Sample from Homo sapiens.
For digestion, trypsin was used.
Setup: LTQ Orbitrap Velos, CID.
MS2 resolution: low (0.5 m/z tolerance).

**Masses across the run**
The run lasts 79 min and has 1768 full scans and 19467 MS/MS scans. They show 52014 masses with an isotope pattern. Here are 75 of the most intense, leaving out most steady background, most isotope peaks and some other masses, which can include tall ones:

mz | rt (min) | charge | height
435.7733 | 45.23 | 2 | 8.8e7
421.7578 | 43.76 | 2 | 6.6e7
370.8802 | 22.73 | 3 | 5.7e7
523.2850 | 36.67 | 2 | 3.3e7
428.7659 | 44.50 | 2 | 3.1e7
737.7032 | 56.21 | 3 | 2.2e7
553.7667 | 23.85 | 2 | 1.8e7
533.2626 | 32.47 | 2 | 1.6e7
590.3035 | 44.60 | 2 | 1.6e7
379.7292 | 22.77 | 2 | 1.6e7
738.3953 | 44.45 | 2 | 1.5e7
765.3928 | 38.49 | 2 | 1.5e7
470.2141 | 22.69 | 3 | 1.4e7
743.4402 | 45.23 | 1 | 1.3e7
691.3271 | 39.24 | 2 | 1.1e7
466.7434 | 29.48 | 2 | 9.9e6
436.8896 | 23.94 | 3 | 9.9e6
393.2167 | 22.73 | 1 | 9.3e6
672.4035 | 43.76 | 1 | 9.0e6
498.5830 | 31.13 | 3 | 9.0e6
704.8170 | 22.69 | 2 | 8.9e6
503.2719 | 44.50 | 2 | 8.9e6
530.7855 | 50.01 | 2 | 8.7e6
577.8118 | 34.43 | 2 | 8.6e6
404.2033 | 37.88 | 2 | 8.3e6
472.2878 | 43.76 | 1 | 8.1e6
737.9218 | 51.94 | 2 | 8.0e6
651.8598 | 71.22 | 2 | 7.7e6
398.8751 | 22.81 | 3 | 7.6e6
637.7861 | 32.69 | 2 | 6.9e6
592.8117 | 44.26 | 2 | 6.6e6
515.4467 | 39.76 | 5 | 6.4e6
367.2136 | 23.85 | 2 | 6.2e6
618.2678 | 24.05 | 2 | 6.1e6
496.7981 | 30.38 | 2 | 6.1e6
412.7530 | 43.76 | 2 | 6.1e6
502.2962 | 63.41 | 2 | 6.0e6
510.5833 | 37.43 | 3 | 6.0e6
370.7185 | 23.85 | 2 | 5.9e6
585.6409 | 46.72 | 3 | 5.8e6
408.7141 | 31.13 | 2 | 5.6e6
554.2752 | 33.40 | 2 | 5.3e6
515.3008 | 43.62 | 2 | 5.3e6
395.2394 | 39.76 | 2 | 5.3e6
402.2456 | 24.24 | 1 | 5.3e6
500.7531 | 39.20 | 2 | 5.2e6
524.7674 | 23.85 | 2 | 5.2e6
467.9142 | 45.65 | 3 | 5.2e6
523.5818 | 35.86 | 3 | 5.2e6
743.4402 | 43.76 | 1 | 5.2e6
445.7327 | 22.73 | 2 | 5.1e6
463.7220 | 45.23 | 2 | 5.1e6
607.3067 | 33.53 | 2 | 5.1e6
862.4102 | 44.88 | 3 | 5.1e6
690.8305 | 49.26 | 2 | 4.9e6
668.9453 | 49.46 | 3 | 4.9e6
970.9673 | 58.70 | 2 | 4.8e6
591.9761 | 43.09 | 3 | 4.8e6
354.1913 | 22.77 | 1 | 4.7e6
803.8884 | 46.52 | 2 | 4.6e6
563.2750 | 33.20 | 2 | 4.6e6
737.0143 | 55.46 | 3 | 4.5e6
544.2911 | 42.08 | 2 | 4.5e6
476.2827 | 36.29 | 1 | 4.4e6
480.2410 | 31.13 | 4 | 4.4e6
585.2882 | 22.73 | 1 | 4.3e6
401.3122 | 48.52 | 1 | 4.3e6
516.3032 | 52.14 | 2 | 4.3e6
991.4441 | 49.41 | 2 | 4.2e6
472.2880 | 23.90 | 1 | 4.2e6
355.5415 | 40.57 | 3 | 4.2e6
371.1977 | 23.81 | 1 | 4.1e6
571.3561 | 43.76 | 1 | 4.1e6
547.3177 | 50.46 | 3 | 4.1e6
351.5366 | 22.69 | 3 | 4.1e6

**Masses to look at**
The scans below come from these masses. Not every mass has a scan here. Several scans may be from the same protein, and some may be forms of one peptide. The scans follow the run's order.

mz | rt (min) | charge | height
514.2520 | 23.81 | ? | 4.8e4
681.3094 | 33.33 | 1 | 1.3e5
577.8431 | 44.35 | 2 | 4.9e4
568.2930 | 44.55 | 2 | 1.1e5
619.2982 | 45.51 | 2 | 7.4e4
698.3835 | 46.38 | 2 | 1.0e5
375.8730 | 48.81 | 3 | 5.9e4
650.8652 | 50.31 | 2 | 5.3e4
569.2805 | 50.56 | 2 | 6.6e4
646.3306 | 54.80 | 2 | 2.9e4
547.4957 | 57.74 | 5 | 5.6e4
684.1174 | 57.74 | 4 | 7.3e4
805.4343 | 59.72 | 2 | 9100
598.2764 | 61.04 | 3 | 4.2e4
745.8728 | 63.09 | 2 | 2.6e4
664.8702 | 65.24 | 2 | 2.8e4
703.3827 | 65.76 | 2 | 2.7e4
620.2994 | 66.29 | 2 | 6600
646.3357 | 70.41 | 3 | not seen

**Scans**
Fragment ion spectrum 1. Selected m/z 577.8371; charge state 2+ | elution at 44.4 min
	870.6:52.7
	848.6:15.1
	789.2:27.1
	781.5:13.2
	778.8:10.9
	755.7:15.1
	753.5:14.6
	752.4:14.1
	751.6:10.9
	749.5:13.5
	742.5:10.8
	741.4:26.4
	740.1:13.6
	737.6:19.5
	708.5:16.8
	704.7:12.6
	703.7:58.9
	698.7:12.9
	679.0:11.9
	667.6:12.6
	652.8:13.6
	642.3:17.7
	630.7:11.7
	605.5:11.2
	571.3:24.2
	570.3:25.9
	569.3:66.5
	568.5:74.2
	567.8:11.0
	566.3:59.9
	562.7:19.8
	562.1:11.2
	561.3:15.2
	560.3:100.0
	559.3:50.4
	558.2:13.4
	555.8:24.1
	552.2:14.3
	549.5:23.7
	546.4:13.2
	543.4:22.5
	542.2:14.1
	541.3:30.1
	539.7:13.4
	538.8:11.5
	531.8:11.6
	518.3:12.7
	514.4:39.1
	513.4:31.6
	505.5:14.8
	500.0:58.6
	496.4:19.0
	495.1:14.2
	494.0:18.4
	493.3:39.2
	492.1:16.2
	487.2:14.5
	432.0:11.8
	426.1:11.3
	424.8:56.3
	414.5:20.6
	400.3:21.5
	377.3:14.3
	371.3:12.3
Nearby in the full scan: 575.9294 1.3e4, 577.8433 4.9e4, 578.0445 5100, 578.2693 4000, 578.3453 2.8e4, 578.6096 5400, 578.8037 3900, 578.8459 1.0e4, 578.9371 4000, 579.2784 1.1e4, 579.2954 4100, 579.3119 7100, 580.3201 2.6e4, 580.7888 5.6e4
What each peak is:
m/z 400.3: y4
m/z 513.4: y5
m/z 741.4: y7
m/z 870.6: y8
m/z 500.0: y9(2+)
m/z 543.4: b5
m/z 642.3: b6
m/z 742.5: y7 M+1
Likeliest peptide: GVKEEVLPVGK
Estimated probability: 98%
From: Proliferation marker protein Ki-67 (MKI67, P46013)

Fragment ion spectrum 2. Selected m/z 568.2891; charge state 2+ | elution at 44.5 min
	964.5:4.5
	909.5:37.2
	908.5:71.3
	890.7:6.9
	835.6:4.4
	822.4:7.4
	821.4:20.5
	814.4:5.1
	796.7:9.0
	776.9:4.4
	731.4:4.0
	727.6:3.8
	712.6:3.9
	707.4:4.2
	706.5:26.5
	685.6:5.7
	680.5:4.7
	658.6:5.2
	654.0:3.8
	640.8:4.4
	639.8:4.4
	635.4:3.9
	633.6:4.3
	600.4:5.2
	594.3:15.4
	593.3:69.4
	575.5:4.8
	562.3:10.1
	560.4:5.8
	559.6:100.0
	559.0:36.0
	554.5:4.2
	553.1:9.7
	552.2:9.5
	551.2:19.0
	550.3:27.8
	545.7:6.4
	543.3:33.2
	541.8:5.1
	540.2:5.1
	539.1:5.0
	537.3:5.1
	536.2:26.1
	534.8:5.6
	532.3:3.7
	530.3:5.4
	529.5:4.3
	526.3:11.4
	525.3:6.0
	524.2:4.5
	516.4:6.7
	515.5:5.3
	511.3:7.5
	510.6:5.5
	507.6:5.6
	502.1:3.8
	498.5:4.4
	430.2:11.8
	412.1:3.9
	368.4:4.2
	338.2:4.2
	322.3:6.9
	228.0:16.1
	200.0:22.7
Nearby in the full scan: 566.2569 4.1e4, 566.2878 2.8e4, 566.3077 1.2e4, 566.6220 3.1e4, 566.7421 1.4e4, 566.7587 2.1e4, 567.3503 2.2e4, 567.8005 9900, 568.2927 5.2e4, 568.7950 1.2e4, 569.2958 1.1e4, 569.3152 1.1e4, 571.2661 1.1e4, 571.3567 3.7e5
What each peak is:
m/z 322.3: y2
m/z 536.2: y4
m/z 593.3: y5
m/z 706.5: y6
m/z 821.4: y7
m/z 908.5: y8
m/z 511.3: y9(2+)
m/z 228.0: b2
m/z 430.2: b4
m/z 543.3: b5
m/z 600.4: b6
m/z 814.4: b8
m/z 525.3: b5-18
m/z 526.3: b5-17
m/z 200.0: a2
m/z 559.6: precursor-18(2+)
m/z 537.3: y4 M+1
m/z 594.3: y5 M+1
m/z 707.4: y6 M+1
m/z 822.4: y7 M+1
m/z 909.5: y8 M+1
Likeliest peptide: NLSDIGTIM(ox)R
Estimated probability: 99%
From: Histone-lysine N-methyltransferase, H3 lysine-79 specific (DOT1L, Q8TEK3)

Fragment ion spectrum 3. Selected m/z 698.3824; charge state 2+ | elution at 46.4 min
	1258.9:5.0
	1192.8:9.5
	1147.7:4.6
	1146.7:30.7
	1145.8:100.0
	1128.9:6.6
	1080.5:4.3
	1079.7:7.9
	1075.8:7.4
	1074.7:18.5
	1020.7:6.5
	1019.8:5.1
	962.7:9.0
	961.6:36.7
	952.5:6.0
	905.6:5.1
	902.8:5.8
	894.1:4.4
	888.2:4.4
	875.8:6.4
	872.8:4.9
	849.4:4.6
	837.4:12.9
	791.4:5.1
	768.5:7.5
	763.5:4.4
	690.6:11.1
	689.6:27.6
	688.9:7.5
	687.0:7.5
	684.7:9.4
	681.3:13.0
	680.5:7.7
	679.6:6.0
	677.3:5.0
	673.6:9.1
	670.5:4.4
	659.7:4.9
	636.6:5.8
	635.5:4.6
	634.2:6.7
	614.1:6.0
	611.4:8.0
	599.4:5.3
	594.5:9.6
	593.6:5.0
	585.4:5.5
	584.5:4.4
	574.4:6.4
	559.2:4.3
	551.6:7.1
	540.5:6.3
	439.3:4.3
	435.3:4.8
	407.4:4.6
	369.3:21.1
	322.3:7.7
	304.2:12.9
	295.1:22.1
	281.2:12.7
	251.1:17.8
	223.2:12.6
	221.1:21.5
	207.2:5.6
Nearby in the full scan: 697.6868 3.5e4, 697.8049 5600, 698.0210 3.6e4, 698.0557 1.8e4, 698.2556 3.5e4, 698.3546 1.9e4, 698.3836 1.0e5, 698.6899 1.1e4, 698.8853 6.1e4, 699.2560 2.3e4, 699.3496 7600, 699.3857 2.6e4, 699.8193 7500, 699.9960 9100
What each peak is:
m/z 673.6: y6
m/z 961.6: y9
m/z 1074.7: y10
m/z 1145.8: y11
m/z 1258.9: y12
m/z 251.1: b2
m/z 322.3: b3
m/z 435.3: b4
m/z 636.6: b6
m/z 1079.7: b10
m/z 1192.8: b11
m/z 304.2: b3-18
m/z 223.2: a2
m/z 407.4: a4
m/z 689.6: precursor-18(2+)
m/z 962.7: y9 M+1
m/z 1075.8: y10 M+1
m/z 1146.7: y11 M+1
Likeliest peptide: HIAISNSENLLGK
Estimated probability: 99%
From: Proliferation marker protein Ki-67 (MKI67, P46013)

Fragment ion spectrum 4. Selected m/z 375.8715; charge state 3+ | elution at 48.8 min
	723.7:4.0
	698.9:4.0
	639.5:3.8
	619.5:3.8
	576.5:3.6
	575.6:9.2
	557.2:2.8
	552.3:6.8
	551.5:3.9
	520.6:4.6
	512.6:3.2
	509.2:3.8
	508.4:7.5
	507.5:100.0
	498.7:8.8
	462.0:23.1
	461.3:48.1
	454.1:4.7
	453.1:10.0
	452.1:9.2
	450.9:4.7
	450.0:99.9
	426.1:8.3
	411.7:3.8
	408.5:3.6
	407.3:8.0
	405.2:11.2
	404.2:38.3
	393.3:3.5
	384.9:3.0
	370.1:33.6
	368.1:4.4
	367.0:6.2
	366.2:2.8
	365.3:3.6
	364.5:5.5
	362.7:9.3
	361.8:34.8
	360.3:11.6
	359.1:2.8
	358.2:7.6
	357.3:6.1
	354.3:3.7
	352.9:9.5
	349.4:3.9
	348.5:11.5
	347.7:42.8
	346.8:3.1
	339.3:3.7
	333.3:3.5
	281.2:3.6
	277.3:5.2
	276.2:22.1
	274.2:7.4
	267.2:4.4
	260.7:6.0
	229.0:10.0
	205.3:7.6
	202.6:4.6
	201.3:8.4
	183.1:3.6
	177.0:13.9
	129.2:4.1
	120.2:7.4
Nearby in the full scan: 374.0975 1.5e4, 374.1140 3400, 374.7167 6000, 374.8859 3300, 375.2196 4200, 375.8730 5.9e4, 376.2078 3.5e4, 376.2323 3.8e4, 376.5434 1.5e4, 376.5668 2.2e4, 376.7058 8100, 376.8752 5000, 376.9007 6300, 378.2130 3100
What each peak is:
m/z 404.2: y3
m/z 461.3: y7(2+)
m/z 333.3: b3
m/z 361.8: b6(2+)
m/z 426.1: b7(2+)
m/z 352.9: b6-18(2+)
m/z 177.0: a2
m/z 276.2: y2 or y4(2+)
m/z 370.1: precursor-18(3+)
m/z 120.2: imm(F)
m/z 405.2: y3 M+1
Likeliest peptide: GFKELFQTR
Estimated probability: 98%
From: Proliferation marker protein Ki-67 (MKI67, P46013)

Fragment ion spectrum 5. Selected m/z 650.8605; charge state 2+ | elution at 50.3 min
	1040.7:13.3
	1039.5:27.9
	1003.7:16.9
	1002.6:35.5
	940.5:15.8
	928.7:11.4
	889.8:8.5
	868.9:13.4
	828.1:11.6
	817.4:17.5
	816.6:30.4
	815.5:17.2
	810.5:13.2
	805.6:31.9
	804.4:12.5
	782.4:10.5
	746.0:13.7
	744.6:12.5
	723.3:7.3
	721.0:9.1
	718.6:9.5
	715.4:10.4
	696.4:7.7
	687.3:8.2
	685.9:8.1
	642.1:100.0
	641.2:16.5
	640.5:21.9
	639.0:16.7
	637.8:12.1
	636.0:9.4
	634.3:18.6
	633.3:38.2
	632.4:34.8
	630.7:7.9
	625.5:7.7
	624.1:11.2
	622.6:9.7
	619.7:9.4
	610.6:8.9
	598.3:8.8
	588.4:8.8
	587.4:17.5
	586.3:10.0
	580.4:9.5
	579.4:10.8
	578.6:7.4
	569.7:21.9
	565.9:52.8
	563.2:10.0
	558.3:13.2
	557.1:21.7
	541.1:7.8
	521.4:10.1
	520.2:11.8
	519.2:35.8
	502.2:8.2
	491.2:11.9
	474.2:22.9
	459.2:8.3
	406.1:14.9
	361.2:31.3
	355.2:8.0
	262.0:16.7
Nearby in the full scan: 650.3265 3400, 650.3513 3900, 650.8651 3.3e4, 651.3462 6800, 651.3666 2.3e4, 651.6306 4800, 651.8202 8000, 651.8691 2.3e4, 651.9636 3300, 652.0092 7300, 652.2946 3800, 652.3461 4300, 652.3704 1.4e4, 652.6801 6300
What each peak is:
m/z 262.0: y2
m/z 361.2: y3
m/z 474.2: y4
m/z 587.4: y5
m/z 715.4: y6
m/z 816.6: y7
m/z 1002.6: y9
m/z 565.9: y10(2+)
m/z 586.3: b6
m/z 940.5: b9
m/z 1039.5: b10
m/z 696.4: b7-18
m/z 642.1: precursor-18(2+)
m/z 588.4: y5 M+1
m/z 817.4: y7 M+1
m/z 1003.7: y9 M+1
m/z 1040.7: b10 M+1
Likeliest peptide: GLQGETQLLVSR
Estimated probability: 99%
From: Proliferation marker protein Ki-67 (MKI67, P46013)

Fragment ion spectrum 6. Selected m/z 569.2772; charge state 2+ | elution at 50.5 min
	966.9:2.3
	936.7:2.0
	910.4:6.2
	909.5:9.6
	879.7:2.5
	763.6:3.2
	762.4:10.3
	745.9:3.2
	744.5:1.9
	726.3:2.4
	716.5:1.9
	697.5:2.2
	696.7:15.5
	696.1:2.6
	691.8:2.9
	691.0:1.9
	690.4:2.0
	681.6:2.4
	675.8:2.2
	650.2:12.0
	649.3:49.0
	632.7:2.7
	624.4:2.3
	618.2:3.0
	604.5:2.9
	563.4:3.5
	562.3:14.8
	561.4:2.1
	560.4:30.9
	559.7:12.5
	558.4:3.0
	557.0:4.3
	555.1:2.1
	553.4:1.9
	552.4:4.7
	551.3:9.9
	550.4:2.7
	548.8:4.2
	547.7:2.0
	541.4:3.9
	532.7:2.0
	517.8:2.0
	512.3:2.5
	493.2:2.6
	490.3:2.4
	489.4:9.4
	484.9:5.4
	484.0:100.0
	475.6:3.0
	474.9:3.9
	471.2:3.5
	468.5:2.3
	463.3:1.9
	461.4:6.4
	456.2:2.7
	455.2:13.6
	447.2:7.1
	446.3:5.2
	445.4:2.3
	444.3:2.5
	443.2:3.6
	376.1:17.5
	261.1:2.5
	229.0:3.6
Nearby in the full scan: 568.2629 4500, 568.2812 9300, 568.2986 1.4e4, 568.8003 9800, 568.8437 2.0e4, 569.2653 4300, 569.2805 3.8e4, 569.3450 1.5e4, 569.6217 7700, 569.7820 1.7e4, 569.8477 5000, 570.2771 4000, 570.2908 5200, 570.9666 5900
What each peak is:
m/z 447.2: y4
m/z 562.3: y5
m/z 649.3: y6
m/z 909.5: y8
m/z 455.2: y8(2+)
m/z 489.4: b4
m/z 558.4: b5-18
m/z 461.4: a4
m/z 376.1: y3 or b3
m/z 762.4: y7 or b7
m/z 560.4: precursor-18(2+)
m/z 490.3: b4 M+1
m/z 563.4: y5 M+1
m/z 650.2: y6 M+1
m/z 910.4: y8 M+1
Likeliest peptide: LDFLSDANSR
Estimated probability: 99%
From: E3 ubiquitin-protein ligase SHPRH (SHPRH, Q149N8)

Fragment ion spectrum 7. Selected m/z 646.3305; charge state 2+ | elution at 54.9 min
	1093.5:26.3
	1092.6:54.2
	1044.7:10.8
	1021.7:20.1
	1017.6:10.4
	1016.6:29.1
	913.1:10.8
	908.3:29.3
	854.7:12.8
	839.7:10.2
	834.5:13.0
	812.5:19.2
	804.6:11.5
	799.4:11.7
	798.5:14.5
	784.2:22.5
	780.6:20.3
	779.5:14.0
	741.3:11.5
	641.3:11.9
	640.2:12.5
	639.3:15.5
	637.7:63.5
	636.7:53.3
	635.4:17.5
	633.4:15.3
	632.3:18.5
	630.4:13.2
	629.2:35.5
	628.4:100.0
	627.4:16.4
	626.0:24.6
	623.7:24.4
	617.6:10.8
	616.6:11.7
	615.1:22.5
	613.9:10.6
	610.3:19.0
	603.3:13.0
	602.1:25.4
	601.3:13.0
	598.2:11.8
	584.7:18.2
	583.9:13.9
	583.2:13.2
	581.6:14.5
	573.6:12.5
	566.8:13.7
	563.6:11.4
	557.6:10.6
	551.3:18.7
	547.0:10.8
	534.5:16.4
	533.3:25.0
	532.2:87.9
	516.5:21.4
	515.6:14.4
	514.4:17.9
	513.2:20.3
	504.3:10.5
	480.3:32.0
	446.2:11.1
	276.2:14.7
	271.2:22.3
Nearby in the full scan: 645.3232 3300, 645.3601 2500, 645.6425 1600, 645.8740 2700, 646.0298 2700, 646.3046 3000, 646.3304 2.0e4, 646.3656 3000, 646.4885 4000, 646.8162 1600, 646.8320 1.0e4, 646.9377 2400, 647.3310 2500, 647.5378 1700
What each peak is:
m/z 276.2: y2
m/z 480.3: y4
m/z 551.3: y5
m/z 779.5: y7
m/z 908.3: y8
m/z 1021.7: y9
m/z 1092.6: y10
m/z 547.0: y10(2+)
m/z 271.2: b3
m/z 513.2: b5
m/z 628.4: b6
m/z 812.5: b8
m/z 1016.6: b10
m/z 610.3: b6-18
m/z 637.7: precursor-18(2+)
m/z 629.2: b6 M+1
m/z 1017.6: b10 M+1
m/z 1093.5: y10 M+1
Likeliest peptide: AQALEDLAGFKE
Estimated probability: 99%
From: Proliferation marker protein Ki-67 (MKI67, P46013)

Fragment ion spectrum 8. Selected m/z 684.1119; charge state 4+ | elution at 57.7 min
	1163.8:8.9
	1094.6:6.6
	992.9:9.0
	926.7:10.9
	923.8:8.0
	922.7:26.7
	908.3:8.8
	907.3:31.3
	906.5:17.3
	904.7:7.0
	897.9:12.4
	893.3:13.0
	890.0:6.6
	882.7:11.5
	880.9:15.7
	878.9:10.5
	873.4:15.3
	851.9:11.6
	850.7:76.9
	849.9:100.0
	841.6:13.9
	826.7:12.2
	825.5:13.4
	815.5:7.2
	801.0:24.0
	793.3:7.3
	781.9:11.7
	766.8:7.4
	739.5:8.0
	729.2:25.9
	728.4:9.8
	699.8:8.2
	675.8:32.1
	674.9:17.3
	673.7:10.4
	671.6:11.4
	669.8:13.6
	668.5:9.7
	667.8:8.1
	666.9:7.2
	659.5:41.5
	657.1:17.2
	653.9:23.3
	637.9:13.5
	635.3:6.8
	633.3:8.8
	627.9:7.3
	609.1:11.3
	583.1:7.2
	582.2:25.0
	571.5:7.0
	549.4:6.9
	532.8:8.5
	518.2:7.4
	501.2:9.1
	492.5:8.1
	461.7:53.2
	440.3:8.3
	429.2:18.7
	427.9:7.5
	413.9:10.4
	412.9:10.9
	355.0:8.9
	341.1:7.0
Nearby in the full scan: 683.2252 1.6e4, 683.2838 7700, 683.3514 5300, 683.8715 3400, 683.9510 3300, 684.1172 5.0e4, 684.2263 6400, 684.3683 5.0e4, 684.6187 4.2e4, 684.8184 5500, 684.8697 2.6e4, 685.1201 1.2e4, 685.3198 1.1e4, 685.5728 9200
What each peak is:
m/z 825.5: y7
m/z 922.7: y8
m/z 461.7: y8(2+)
m/z 518.2: y9(2+)
m/z 781.9: y20(3+)
m/z 801.0: y21(3+)
m/z 878.9: y23(3+)
m/z 427.9: b8(2+)
m/z 793.3: b14(2+)
m/z 906.5: b16(2+)
m/z 904.7: y8-18
m/z 728.4: y6 or b13(2+)
m/z 849.9: b15(2+) or y22(3+)
m/z 923.8: y8 M+1
Likeliest peptide: VSFGGHLRPELFDENLPPNTPLKR
Estimated probability: 90%
From: Proliferation marker protein Ki-67 (MKI67, P46013)

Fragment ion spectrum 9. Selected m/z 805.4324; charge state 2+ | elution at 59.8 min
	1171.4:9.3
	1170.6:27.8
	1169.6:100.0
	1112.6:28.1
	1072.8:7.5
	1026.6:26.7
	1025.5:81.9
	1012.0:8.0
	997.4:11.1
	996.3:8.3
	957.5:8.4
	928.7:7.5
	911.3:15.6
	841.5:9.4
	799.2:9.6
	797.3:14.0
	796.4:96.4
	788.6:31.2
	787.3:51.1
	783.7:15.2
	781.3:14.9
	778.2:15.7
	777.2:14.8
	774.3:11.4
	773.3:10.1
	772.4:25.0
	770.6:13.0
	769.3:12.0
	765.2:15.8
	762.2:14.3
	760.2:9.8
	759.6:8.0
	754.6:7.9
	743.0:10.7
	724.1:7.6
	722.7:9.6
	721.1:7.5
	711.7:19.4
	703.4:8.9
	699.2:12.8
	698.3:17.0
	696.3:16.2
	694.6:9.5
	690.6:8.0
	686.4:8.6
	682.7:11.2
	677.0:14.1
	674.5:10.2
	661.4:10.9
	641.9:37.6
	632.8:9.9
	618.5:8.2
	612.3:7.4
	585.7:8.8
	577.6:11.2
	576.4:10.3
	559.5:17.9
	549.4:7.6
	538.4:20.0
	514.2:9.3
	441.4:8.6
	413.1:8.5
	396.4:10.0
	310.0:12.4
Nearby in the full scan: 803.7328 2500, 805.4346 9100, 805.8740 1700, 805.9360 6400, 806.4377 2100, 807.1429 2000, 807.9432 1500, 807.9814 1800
What each peak is:
m/z 538.4: y4
m/z 694.6: y6
m/z 841.5: y7
m/z 928.7: y8
m/z 1025.5: y9
m/z 1112.6: y10
m/z 1169.6: y11
m/z 641.9: y12(2+)
m/z 441.4: b4
m/z 1072.8: b11
m/z 796.4: precursor-18(2+)
m/z 1026.6: y9 M+1
m/z 1170.6: y11 M+1
Likeliest peptide: ITILGSPSM(ox)GVYLSR
Estimated probability: 99%
From: Protein TASOR (TASOR, Q9UK61)

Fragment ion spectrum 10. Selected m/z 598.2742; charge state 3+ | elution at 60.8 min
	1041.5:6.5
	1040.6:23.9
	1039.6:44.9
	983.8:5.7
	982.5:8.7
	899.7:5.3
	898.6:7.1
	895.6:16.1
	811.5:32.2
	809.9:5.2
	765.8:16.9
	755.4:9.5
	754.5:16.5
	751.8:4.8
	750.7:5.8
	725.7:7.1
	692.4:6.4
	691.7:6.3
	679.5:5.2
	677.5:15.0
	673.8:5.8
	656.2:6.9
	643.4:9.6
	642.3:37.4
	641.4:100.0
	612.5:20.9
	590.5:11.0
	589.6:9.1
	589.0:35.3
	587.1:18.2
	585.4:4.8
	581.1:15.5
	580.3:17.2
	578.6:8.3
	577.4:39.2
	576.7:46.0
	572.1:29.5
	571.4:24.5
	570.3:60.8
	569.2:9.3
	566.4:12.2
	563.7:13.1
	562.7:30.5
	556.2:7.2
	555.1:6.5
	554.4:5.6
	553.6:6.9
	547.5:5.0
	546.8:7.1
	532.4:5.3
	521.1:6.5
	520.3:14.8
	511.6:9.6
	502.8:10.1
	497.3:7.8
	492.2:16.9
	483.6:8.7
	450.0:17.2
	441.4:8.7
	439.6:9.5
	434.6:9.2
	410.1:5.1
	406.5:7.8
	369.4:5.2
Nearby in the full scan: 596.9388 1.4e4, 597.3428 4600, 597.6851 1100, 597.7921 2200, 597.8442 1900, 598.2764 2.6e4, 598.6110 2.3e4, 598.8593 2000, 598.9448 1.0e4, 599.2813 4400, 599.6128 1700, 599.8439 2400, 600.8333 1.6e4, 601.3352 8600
What each peak is:
m/z 570.3: y4
m/z 641.4: y5
m/z 754.5: y6
m/z 811.5: y7
m/z 406.5: y7(2+)
m/z 898.6: y8
m/z 450.0: y8(2+)
m/z 692.4: y12(2+)
m/z 410.1: b3
m/z 895.6: b7
m/z 982.5: b8
m/z 1039.6: b9
m/z 576.7: b10(2+)
m/z 612.5: b11(2+)
m/z 441.4: y3 or y8-17(2+)
m/z 520.3: b9(2+) or b4-18
m/z 571.4: y4 M+1
m/z 642.3: y5 M+1
m/z 755.4: y6 M+1
m/z 899.7: y8 M+1
m/z 1040.6: b9 M+1
Likeliest peptide: M(ox)DFKEDLSGIAEM(ox)FK
Estimated probability: 99%
From: Proliferation marker protein Ki-67 (MKI67, P46013)

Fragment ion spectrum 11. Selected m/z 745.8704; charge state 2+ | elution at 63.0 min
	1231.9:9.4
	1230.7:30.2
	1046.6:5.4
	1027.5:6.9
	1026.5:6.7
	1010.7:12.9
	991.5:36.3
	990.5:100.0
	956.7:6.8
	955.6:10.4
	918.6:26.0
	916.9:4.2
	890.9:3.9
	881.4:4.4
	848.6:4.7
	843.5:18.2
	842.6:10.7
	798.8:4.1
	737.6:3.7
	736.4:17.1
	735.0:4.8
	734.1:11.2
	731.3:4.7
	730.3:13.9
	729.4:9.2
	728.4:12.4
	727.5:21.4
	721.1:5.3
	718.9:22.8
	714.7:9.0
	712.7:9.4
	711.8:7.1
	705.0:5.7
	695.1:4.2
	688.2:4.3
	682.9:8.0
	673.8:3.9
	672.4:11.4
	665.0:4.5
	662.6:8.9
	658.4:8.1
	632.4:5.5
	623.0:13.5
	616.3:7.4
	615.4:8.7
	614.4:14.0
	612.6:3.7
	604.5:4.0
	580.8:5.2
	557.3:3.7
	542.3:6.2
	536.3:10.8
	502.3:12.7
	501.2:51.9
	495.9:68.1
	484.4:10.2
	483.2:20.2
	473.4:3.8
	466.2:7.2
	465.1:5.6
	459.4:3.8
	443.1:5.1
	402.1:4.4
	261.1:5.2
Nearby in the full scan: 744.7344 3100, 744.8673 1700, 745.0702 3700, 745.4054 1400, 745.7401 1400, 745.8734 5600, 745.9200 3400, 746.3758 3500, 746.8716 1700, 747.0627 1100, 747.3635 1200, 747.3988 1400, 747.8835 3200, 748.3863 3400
What each peak is:
m/z 261.1: y2
m/z 536.3: y5
m/z 990.5: y9
m/z 402.1: b4
m/z 501.2: b5
m/z 727.5: b7
m/z 842.6: b8
m/z 955.6: b9
m/z 1026.5: b10
m/z 1230.7: b12
m/z 672.4: b13(2+)
m/z 483.2: b5-18
m/z 473.4: a5
m/z 502.3: b5 M+1
m/z 728.4: b7 M+1
m/z 956.7: b9 M+1
m/z 991.5: y9 M+1
Likeliest peptide: GKSEVPEDLAGFIE
Estimated probability: 99%
From: Proliferation marker protein Ki-67 (MKI67, P46013)

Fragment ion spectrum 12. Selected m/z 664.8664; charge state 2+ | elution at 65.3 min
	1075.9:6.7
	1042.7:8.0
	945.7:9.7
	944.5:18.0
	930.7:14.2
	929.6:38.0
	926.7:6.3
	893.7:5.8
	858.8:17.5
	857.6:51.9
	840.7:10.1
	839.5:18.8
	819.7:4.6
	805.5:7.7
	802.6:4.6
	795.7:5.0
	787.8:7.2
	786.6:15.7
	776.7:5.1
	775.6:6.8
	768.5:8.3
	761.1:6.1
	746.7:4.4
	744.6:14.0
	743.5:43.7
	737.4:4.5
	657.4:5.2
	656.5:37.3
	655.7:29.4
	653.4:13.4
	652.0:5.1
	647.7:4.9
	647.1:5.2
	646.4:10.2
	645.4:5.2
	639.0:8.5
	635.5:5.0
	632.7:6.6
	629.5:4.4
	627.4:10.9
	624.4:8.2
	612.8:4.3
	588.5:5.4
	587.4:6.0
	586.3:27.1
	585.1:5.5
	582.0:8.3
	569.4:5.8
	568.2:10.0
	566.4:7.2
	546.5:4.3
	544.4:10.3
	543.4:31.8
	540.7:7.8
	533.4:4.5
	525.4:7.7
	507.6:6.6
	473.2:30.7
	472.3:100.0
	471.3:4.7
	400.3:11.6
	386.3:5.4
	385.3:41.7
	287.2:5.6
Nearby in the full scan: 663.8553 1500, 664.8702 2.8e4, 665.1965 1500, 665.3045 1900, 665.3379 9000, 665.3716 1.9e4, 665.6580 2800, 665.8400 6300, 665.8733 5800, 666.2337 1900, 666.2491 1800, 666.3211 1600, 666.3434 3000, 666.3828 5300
What each peak is:
m/z 385.3: y3
m/z 472.3: y4
m/z 543.4: y5
m/z 656.5: y6
m/z 743.5: y7
m/z 929.6: y8
m/z 1042.7: y9
m/z 287.2: b3
m/z 400.3: b4
m/z 786.6: b7
m/z 857.6: b8
m/z 944.5: b9
m/z 525.4: y5-18
m/z 568.2: b5-18
m/z 768.5: b7-18
m/z 839.5: b8-18
m/z 926.7: b9-18
m/z 645.4: a6
m/z 586.3: b5 or y10(2+)
m/z 386.3: y3 M+1
m/z 473.2: y4 M+1
m/z 544.4: y5 M+1
m/z 657.4: y6 M+1
m/z 744.6: y7 M+1
m/z 787.8: b7 M+1
m/z 930.7: y8 M+1
m/z 945.7: b9 M+1
Likeliest peptide: SAQIWSLASPLR
Estimated probability: 99%
From: Zinc finger protein 445 (ZNF445, P59923)

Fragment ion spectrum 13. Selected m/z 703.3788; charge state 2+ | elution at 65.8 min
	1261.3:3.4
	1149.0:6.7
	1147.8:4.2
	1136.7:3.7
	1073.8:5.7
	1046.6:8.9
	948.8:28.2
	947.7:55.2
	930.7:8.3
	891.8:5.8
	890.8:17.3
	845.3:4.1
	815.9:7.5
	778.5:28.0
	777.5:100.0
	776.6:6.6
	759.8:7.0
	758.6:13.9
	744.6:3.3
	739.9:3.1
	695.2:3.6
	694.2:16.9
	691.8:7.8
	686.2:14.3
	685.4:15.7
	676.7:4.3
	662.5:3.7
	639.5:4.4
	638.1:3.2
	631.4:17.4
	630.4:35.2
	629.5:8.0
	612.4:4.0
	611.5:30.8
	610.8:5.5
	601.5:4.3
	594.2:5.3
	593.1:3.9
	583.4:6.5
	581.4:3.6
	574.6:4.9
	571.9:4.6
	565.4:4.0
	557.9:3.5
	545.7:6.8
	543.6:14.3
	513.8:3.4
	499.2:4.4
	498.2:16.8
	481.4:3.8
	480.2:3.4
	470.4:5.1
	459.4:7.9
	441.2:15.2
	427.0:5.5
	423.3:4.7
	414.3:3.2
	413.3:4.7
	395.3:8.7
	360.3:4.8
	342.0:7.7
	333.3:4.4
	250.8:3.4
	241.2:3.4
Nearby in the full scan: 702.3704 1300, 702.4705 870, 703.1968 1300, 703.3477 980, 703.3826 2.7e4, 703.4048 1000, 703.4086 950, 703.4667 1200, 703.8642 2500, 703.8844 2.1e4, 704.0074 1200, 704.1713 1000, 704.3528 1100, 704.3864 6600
What each peak is:
m/z 333.3: y3
m/z 543.6: y5
m/z 630.4: y6
m/z 777.5: y7
m/z 890.8: y8
m/z 947.7: y9
m/z 1046.6: y10
m/z 1147.8: y11
m/z 574.6: y11(2+)
m/z 360.3: b3
m/z 459.4: b4
m/z 629.5: b6
m/z 776.6: b7
m/z 1073.8: b10
m/z 930.7: y9-17
m/z 241.2: b2-18
m/z 441.2: b4-18
m/z 498.2: b5-18
m/z 611.5: b6-18
m/z 758.6: b7-18
m/z 601.5: a6
m/z 694.2: precursor-18(2+)
m/z 499.2: b5-18 M+1
m/z 631.4: y6 M+1
m/z 778.5: y7 M+1
m/z 891.8: y8 M+1
m/z 948.8: y9 M+1
Likeliest peptide: EETVGIFSPLSVK
Estimated probability: 99%
From: E3 ubiquitin-protein ligase SHPRH (SHPRH, Q149N8)

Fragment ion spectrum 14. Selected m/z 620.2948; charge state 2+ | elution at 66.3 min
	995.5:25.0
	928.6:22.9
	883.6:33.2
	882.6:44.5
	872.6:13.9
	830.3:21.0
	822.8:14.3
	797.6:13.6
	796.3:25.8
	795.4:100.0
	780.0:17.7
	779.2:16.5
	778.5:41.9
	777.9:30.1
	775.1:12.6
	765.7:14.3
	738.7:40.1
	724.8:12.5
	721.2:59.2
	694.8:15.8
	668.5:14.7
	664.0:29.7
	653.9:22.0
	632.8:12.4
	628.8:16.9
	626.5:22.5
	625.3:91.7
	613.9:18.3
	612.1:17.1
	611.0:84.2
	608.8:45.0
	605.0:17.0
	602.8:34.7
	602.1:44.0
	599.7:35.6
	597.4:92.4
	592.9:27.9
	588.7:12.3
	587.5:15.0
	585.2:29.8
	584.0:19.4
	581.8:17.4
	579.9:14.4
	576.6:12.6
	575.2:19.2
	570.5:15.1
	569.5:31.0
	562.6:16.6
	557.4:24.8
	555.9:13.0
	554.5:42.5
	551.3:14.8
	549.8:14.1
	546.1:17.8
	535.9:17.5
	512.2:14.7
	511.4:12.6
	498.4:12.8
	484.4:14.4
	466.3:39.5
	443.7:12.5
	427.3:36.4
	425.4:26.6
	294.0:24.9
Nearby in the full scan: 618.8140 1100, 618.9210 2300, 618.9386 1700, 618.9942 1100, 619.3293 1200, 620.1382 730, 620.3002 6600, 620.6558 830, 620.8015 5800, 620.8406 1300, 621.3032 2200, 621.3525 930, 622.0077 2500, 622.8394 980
What each peak is:
m/z 425.4: y3
m/z 554.5: y4
m/z 625.3: y5
m/z 738.7: y6
m/z 795.4: y7
m/z 882.6: y8
m/z 995.5: y9
m/z 498.4: y9(2+)
m/z 555.9: y10(2+)
m/z 427.3: b4-18
m/z 484.4: b5-18
m/z 597.4: b6-18
m/z 668.5: b7-18
m/z 928.6: b9-18
m/z 626.5: y5 M+1
m/z 796.3: y7 M+1
Likeliest peptide: EDLSGIAEMFK
Estimated probability: 99%
From: Proliferation marker protein Ki-67 (MKI67, P46013)

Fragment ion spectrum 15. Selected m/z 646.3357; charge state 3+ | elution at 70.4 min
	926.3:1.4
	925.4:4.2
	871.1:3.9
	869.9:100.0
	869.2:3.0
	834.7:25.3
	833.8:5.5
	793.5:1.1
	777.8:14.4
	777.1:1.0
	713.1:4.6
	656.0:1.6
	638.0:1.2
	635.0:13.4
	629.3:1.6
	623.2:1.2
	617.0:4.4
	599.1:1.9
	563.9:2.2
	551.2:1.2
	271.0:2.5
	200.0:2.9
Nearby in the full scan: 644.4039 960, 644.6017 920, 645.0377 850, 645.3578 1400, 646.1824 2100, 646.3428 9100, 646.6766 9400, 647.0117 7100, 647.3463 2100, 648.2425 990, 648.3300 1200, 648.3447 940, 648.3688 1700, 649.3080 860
What each peak is:
m/z 551.2: y4
m/z 777.8: y13(2+)
m/z 833.8: y14(2+)
m/z 869.9: y15(2+)
m/z 200.0: b2
m/z 271.0: b3
Likeliest peptide: AQALEDLAGFKELFQTR
Estimated probability: 90%
From: Proliferation marker protein Ki-67 (MKI67, P46013)

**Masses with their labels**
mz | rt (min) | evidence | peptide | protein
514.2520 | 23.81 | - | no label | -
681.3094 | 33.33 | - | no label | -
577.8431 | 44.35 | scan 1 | GVKEEVLPVGK | MKI67
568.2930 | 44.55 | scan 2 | NLSDIGTIM(ox)R | DOT1L
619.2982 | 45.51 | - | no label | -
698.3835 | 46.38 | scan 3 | HIAISNSENLLGK | MKI67
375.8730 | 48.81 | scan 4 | GFKELFQTR | MKI67
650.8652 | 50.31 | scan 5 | GLQGETQLLVSR | MKI67
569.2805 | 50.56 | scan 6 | LDFLSDANSR | SHPRH
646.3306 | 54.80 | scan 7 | AQALEDLAGFKE | MKI67
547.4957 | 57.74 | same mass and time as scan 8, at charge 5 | VSFGGHLRPELFDENLPPNTPLKR | MKI67
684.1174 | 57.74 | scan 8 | VSFGGHLRPELFDENLPPNTPLKR | MKI67
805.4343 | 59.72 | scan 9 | ITILGSPSM(ox)GVYLSR | TASOR
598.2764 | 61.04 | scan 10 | M(ox)DFKEDLSGIAEM(ox)FK | MKI67
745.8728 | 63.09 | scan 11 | GKSEVPEDLAGFIE | MKI67
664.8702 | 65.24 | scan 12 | SAQIWSLASPLR | ZNF445
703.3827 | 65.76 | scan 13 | EETVGIFSPLSVK | SHPRH
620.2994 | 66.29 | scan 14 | EDLSGIAEMFK | MKI67
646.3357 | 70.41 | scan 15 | AQALEDLAGFKELFQTR | MKI67

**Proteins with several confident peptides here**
- Scans 1, 3, 4, 5, 7, 8, 10, 11, 14 and 15: 10 peptides of Proliferation marker protein Ki-67 (MKI67, P46013). These scans cover residues 279-290, 506-529, 746-760, 774-786, 1218-1229, 1582-1598, 1702-1715 and 2007-2017 of its 3256 residues.
- Scans 6 and 13: 2 peptides of E3 ubiquitin-protein ligase SHPRH (SHPRH, Q149N8). These scans cover residues 86-98 and 224-233 of its 1683 residues.